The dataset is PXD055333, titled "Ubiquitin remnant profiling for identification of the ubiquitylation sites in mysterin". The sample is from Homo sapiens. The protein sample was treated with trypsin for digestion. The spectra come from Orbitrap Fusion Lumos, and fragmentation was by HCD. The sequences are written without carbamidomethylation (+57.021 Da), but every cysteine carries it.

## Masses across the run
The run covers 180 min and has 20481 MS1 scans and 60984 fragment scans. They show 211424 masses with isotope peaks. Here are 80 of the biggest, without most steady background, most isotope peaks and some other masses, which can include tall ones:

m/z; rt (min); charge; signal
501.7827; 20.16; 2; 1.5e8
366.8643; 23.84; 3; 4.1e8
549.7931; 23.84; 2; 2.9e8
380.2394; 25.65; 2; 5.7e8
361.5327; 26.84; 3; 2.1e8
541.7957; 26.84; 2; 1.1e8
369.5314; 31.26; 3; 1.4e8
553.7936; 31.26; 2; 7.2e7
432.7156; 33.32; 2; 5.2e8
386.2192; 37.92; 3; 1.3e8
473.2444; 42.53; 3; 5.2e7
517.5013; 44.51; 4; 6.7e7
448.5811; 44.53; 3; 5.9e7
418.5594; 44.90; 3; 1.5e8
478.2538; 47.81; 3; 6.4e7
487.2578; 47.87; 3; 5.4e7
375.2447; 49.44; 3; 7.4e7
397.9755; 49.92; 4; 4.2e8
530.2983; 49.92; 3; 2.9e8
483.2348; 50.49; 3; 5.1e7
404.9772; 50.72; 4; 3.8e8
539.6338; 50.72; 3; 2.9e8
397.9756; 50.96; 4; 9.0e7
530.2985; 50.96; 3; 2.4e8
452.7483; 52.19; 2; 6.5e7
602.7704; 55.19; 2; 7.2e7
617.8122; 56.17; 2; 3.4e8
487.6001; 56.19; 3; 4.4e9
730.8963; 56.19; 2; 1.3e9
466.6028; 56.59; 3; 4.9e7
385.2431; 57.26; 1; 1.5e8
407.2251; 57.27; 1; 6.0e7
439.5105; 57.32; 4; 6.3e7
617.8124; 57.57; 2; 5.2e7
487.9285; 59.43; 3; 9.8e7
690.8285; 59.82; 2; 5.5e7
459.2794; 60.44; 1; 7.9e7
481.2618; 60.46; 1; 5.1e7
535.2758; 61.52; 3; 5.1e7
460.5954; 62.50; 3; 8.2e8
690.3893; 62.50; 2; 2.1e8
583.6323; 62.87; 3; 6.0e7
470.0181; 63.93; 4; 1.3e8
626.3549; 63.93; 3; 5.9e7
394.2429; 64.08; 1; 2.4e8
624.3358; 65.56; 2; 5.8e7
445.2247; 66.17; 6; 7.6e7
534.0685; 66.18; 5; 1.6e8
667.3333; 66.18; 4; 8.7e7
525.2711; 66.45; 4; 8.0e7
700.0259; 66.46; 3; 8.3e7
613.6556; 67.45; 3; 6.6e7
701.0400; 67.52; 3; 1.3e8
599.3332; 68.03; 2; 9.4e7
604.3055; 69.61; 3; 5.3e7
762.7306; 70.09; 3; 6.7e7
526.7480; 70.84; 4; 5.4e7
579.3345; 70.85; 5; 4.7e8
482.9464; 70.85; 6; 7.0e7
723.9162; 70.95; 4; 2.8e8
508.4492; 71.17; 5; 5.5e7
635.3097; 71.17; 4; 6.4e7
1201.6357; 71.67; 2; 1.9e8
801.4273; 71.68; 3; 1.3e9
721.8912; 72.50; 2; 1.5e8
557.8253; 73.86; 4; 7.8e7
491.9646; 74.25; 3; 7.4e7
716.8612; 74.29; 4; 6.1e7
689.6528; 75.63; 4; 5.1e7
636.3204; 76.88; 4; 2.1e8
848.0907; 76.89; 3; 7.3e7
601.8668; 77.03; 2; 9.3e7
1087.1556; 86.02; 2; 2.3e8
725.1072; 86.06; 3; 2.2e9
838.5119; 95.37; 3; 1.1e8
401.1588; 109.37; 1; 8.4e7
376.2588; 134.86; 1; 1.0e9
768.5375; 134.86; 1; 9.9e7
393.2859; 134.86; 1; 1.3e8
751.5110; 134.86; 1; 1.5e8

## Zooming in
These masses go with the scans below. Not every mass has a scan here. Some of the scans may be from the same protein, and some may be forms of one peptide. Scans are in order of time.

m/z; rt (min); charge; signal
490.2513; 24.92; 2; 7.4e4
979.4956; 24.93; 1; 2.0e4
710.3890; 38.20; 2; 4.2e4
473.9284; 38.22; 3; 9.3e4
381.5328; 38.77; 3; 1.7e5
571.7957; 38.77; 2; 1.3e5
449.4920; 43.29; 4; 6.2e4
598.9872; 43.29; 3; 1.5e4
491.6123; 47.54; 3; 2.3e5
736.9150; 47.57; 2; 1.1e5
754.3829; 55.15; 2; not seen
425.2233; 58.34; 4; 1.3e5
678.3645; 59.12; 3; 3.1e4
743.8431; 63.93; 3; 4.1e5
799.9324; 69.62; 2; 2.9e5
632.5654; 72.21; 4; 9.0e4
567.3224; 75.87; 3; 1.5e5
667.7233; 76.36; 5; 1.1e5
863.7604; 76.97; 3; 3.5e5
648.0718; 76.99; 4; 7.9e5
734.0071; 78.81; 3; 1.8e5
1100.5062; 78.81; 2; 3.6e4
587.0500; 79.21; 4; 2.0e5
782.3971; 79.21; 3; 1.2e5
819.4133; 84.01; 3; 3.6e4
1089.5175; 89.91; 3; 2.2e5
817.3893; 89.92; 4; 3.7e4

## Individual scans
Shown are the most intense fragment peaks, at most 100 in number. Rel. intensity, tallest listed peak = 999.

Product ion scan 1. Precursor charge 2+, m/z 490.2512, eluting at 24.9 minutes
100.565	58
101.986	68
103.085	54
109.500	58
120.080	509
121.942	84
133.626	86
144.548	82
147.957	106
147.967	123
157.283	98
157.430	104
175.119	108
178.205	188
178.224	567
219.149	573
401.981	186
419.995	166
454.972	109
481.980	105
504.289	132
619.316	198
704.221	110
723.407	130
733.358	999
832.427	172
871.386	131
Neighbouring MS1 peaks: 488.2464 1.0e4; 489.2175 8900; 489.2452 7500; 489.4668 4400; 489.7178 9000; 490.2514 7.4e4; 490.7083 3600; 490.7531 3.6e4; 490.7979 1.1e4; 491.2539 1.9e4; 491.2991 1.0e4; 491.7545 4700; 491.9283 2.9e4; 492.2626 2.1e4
Peak annotations: 175.119 y1+ +R; 504.289 y3+ +K[GG]S; 619.316 y4+ +D; 733.358 y5+ +N; 832.427 y6+ +V; 219.149 a2+; 120.080 F immonium
Sequence: FVNDK[GG]SR
ID confidence: near certain

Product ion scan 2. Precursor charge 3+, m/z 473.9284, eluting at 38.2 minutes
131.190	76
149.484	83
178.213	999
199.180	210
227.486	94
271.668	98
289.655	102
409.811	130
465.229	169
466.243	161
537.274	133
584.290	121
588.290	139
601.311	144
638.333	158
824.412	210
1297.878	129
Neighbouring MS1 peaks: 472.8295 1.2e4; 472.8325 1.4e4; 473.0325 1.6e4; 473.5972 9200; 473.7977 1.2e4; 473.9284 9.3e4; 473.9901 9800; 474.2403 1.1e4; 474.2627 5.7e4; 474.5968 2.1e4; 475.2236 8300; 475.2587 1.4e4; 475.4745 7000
Peak annotations: 466.243 y3+ +YQR; 537.274 y4+ +A; 638.333 y5+ +T; 588.290 y9-H2O++; 199.180 a2+
Sequence: ILQK[GG]GQTAYQR
ID confidence: very likely

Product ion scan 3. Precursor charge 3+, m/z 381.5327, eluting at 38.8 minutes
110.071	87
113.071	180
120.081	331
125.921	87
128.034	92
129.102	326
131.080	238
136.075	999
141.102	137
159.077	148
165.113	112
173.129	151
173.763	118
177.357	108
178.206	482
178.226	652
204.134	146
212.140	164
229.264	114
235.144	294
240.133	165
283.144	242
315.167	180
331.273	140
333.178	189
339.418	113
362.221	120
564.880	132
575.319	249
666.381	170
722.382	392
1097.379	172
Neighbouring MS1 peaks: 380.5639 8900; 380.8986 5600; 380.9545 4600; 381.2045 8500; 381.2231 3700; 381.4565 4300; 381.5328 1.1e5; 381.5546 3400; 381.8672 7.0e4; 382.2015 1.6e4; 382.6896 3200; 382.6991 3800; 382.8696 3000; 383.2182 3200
Peak annotations: 204.134 y2+ +GK; 333.178 y3+ +E; 575.319 y4+ +K[GG]; 722.382 y5+ +F; 159.077 b2+ +GT; 129.102 y1-H2O+; 315.167 y3-H2O+; 240.133 b3-H2O+; 131.080 a2+; 120.081 F immonium; 136.075 Y immonium
Sequence: GTVYFK[GG]EGK
ID confidence: near certain

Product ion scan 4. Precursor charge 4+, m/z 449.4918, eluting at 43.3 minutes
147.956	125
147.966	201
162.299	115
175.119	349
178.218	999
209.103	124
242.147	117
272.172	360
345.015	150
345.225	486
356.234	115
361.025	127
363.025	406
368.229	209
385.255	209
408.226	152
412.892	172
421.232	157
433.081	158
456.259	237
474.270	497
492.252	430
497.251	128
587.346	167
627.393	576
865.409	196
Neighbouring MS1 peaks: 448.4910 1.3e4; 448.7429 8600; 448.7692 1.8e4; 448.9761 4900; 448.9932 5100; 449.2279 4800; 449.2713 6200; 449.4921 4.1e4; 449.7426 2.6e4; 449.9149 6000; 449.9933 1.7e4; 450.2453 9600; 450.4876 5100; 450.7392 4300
Peak annotations: 175.119 y1+ +R; 345.225 y3+ +AV; 474.270 y4+ +E; 587.346 y5+ +L; 209.103 b2+ +AH; 865.409 b7+; 456.259 y4-H2O+
Sequence: AHERLEETK[GG]LEAVR
ID confidence: very likely

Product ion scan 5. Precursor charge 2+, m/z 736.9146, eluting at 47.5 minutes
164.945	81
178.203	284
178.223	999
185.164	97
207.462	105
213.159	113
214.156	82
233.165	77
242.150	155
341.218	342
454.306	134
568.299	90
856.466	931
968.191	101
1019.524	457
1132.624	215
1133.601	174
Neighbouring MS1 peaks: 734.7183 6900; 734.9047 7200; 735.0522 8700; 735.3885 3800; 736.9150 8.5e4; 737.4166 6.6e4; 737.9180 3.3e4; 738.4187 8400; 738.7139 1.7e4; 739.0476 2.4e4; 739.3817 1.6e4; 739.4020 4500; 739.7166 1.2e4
Peak annotations: 856.466 y7+; 1019.524 y8+ +Y; 1132.624 y9+ +L; 213.159 b2+ +VL; 341.218 b3+ +Q; 454.306 b4+ +L; 185.164 a2+; 214.156 int LQ-CO; 242.150 int LQ
Sequence: VLQLYPNNK[GG]AAK
ID confidence: very likely
Next best: VLQLYPNNKAAK[GG] [long shot]
Too few site-determining ions to place the modification firmly.

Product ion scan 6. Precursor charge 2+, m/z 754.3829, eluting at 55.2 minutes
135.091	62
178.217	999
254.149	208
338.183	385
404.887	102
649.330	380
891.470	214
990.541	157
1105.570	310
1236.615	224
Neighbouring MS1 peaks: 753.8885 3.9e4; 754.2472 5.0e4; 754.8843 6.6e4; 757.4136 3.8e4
Peak annotations: 338.183 y2+ +YR; 649.330 y5+ +PVD; 891.470 y6+ +K[GG]; 990.541 y7+ +V; 1105.570 y8+ +D; 1236.615 y9+ +M; 254.149 b3-H2O+
Sequence: ATVMDVK[GG]PVDYR
ID confidence: near certain

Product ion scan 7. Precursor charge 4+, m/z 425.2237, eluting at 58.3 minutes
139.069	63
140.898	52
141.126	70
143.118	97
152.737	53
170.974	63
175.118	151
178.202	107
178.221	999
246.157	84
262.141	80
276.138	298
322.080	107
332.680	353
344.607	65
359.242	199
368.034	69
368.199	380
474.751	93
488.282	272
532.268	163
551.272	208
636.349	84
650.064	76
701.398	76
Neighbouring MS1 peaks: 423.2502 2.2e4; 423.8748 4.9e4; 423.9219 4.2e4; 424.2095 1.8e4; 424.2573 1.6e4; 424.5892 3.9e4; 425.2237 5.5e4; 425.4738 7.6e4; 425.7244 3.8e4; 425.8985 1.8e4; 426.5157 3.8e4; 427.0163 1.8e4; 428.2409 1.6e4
Peak annotations: 175.118 y1+ +R; 246.157 y2+ +A; 359.242 y3+ +L; 488.282 y4+ +E; 551.272 b5+; 276.138 b5++; 332.680 b6++ +L; 368.199 b7++ +A; 474.751 b9++ +VN; 532.268 b10++ +D
Sequence: RGEAHLAVNDFELAR
ID confidence: near certain

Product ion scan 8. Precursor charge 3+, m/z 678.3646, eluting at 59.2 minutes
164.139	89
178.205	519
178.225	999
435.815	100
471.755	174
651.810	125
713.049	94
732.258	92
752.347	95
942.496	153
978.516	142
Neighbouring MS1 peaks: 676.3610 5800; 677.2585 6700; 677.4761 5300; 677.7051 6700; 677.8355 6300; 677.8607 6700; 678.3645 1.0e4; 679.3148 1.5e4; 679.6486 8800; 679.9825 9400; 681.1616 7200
Peak annotations: 942.496 y7+; 471.755 y7++; 978.516 b9+
Sequence: LLLNHASDNIPK[GG]ADEIR
ID confidence: toss-up

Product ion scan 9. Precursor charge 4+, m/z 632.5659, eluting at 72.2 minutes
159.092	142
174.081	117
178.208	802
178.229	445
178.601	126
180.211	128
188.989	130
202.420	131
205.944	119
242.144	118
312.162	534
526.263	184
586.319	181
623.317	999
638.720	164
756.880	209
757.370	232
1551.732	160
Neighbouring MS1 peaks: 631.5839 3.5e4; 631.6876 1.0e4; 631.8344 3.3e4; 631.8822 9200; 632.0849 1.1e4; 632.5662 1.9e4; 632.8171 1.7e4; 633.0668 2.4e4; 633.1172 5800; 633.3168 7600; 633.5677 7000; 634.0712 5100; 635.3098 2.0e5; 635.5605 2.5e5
Peak annotations: 526.263 y4+; 623.317 y5+ +P; 312.162 y5++; 756.880 y13++; 159.092 W immonium
Sequence: NK[GG]LIMWDPDRYGTTVPYTSR
ID confidence: toss-up

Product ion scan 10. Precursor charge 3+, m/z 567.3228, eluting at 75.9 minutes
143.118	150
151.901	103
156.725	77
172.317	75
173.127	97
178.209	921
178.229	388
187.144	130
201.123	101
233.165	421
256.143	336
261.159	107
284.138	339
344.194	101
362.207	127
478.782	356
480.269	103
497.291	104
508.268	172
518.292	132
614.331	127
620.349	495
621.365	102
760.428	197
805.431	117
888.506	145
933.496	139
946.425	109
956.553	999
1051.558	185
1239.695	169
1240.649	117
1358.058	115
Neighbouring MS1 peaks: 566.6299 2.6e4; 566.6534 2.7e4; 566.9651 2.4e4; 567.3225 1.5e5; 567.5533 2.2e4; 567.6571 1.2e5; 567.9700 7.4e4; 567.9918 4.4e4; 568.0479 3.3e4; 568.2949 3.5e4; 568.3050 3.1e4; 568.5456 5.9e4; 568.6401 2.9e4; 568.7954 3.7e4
Peak annotations: 518.292 y5+; 760.428 y6+ +K[GG]; 956.553 y8+ +PV; 478.782 y8++; 261.159 b2+ +LF; 362.207 b3+ +T; 1239.695 b10+; 620.349 b10++; 344.194 b3-H2O+; 233.165 a2+; 173.127 int TV-CO; 201.123 int TV; 256.143 int PW-CO; 284.138 int PW
Sequence: LFTVPWPVK[GG]GSNIK
ID confidence: very likely

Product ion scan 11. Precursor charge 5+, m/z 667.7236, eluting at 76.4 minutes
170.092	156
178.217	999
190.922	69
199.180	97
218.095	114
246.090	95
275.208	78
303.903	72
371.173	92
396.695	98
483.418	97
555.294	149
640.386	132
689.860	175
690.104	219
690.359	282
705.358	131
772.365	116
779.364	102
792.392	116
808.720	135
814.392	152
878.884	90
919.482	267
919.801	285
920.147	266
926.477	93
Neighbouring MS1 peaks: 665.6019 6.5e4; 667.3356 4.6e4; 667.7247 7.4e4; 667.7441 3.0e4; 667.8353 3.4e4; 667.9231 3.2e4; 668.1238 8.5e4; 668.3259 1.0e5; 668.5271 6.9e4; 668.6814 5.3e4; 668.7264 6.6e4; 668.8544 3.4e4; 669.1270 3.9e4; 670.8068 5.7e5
Peak annotations: 705.358 y6+; 792.392 y7+ +S; 396.695 y7++; 919.482 y23+++; 246.090 b2+ +NM; 772.365 b13++; 218.095 a2+
Sequence: NMDSMPELQKLQQLK[GG]DETGELSSADEKR
ID confidence: toss-up
Next best: NMDSMPELQK[GG]LQQLKDETGELSSADEKR [long shot]
Too few site-determining ions to place the modification firmly.

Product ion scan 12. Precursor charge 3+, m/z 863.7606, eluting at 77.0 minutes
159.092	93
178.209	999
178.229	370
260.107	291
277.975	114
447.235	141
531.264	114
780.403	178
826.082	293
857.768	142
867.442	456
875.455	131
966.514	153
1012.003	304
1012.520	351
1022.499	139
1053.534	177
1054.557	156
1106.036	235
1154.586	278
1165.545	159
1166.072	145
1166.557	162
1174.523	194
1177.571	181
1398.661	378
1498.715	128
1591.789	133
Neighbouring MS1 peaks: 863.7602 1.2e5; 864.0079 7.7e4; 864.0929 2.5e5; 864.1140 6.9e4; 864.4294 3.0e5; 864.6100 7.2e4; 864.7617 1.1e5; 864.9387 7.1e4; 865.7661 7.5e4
Peak annotations: 447.235 y3+ +YHK; 780.403 y6+ +GYI; 867.442 y7+ +S; 966.514 y8+ +V; 1053.534 y9+ +S; 1154.586 y10+ +T; 1398.661 y12+ +DE; 260.107 b2+ +MQ; 531.264 b5+ +SAL; 857.768 p-H2O+++
Sequence: MQSALK[GG]TFAVDETSVSGYIYHK
ID confidence: very likely

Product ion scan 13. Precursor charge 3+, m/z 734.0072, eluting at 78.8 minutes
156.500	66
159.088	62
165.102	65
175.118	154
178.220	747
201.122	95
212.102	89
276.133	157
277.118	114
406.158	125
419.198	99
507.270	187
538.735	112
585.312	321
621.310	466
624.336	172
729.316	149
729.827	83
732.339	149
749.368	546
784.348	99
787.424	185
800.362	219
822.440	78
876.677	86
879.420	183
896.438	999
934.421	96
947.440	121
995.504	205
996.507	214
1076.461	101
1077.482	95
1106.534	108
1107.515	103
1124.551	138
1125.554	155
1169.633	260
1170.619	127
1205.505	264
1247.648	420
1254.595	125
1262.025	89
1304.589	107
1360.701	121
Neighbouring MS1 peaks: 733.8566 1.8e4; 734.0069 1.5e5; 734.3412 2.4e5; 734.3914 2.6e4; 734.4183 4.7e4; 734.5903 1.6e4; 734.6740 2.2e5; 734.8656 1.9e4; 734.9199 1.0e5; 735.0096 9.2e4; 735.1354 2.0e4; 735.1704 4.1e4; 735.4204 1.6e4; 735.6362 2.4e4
Peak annotations: 175.118 y1+ +R; 507.270 y4+ +ANF; 621.310 y5+ +N; 749.368 y6+ +Q; 896.438 y7+ +F; 995.504 y8+ +V; 1124.551 y9+ +E; 729.316 b5+; 800.362 b6+ +A; 1076.461 b8+ +FE; 538.735 b8++; 1205.505 b9+ +E; 1304.589 b10+ +V; 419.198 y3-NH3+; 732.339 y6-NH3+; 879.420 y7-NH3+; 1106.534 y9-H2O+; 1107.515 y9-NH3+; 276.133 int FQ; 277.118 int FE; 406.158 int FEE; 996.507 y8+ 13C; 1125.554 y9+ 13C
Sequence: DK[GG]NEQAFEEVFQNANFR
ID confidence: near certain

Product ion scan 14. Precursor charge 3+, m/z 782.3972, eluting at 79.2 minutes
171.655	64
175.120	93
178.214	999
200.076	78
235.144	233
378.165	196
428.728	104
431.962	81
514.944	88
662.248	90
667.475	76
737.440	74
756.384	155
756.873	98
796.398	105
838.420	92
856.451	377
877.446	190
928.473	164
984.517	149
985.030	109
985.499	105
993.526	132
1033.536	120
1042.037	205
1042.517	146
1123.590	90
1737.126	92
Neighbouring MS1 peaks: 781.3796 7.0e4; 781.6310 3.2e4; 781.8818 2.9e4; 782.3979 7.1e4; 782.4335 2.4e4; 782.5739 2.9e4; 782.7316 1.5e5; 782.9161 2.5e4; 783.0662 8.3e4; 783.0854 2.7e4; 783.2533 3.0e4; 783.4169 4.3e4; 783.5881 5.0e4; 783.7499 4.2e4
Peak annotations: 175.120 y1+ +R; 856.451 y8+; 428.728 y8++; 993.526 y9+ +H; 756.384 y13++; 877.446 y14++ +K[GG]; 984.517 y16++ +LT; 1042.037 y17++ +D; 378.165 b3+ +VYD; 235.144 a2+
Sequence: VYDLTK[GG]FLEEHPGGEEVLR
ID confidence: very likely

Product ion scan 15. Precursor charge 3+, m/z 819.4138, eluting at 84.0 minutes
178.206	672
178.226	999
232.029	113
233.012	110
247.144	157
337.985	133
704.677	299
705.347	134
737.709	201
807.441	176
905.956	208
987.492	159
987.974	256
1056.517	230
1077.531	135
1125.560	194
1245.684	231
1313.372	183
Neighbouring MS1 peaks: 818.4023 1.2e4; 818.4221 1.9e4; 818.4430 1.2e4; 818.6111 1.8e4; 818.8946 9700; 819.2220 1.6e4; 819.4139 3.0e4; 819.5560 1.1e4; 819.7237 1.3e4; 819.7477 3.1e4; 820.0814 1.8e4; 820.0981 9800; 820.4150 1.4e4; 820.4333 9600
Peak annotations: 1125.560 y10+; 905.956 y16++; 987.492 y17++ +Y; 247.144 b2+ +VF
Sequence: VFVHYTGWLLDGTKFDSSLDR
ID confidence: toss-up

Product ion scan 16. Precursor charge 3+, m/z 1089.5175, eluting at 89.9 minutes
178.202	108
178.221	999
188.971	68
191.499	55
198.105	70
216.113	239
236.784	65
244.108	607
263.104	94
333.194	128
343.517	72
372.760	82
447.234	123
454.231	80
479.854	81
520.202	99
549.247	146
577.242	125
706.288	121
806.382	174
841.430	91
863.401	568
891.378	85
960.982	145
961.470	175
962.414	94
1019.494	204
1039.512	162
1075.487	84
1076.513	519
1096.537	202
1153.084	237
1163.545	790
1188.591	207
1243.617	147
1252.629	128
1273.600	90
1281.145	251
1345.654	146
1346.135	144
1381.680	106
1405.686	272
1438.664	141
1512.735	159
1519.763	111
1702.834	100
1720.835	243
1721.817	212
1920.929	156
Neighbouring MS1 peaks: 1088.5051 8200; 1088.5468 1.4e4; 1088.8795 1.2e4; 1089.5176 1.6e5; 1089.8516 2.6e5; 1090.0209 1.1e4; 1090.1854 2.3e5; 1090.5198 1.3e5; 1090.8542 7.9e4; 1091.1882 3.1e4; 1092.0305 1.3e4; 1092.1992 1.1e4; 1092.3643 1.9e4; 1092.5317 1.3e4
Peak annotations: 333.194 y2+ +WK; 447.234 y3+ +N; 806.382 y7+; 863.401 y8+ +G; 1019.494 y10+ +GV; 1076.513 y11+ +G; 1163.545 y12+ +S; 1405.686 y13+ +K[GG]; 1720.835 y16+ +SDL; 1920.929 y18+ +SI; 960.982 y18++; 1096.537 y21++ +DGV; 1153.084 y22++ +L; 1188.591 y23++ +A; 1252.629 y24++ +Q; 1281.145 y25++ +G; 1345.654 y26++ +E; 1438.664 y28++ +DA; 244.108 b2+ +GW; 577.242 b5+ +FDA; 706.288 b6+ +E; 891.378 b8+ +GQ; 962.414 b9+ +A; 1075.487 b10+ +L; 1702.834 y16-H2O+; 1243.617 y24-H2O++; 216.113 a2+; 549.247 a5+; 263.104 int FD
Sequence: GWFDAEGQALDGVSISDLK[GG]SGGVGGSNTNWK
ID confidence: near certain

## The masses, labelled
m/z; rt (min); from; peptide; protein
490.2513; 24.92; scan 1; FVNDK[GG]SR; DNAJC11
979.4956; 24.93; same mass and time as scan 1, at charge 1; FVNDK[GG]SR; DNAJC11
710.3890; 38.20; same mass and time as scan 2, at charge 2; ILQK[GG]GQTAYQR; ZMYM4 (or a close relative)
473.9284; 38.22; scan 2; ILQK[GG]GQTAYQR; ZMYM4 (or a close relative)
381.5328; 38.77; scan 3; GTVYFK[GG]EGK; FKBP4
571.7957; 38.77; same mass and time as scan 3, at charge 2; GTVYFK[GG]EGK; FKBP4
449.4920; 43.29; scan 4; AHERLEETK[GG]LEAVR; MPP2
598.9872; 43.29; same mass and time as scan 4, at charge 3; AHERLEETK[GG]LEAVR; MPP2
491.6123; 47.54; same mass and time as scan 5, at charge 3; VLQLYPNNK[GG]AAK (site uncertain); FKBP4
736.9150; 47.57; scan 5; VLQLYPNNK[GG]AAK (site uncertain); FKBP4
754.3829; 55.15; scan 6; ATVMDVK[GG]PVDYR; RPA1
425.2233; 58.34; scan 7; RGEAHLAVNDFELAR; FKBP4
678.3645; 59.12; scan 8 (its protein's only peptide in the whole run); LLLNHASDNIPK[GG]ADEIR (uncertain); GINS2, if the peptide is right (rests on one peptide)
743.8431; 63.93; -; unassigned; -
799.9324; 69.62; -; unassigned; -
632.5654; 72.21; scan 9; NK[GG]LIMWDPDRYGTTVPYTSR (uncertain); MPP2, if the peptide is right
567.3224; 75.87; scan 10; LFTVPWPVK[GG]GSNIK; FTO
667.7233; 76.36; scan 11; NMDSMPELQKLQQLK[GG]DETGELSSADEKR (only a guess); UPF1, if the peptide is right
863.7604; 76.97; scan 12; MQSALK[GG]TFAVDETSVSGYIYHK; UPF1
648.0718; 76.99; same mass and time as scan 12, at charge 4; MQSALK[GG]TFAVDETSVSGYIYHK; UPF1
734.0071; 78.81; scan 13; DK[GG]NEQAFEEVFQNANFR; RPA1
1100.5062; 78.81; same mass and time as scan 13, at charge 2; DK[GG]NEQAFEEVFQNANFR; RPA1
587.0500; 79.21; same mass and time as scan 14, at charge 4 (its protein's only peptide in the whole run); VYDLTK[GG]FLEEHPGGEEVLR; CYB5A (rests on one peptide)
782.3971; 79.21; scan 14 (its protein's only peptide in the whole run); VYDLTK[GG]FLEEHPGGEEVLR; CYB5A (rests on one peptide)
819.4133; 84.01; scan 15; VFVHYTGWLLDGTKFDSSLDR (uncertain); FKBP4, if the peptide is right
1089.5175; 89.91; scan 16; GWFDAEGQALDGVSISDLK[GG]SGGVGGSNTNWK; RPA1
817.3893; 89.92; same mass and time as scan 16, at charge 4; GWFDAEGQALDGVSISDLK[GG]SGGVGGSNTNWK; RPA1

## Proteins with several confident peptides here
- Scans 3, 5 and 7: 3 peptides of Peptidyl-prolyl cis-trans isomerase FKBP4 (FKBP4, Q02790). These scans cover residues 277-285, 359-373 and 379-390 of its 459 residues. Scan 15 may belong here too.
- Scans 6, 13 and 16: 3 peptides of Replication protein A 70 kDa DNA-binding subunit (RPA1, P27694). These scans cover residues 413-443, 552-568 and 589-600 of its 616 residues.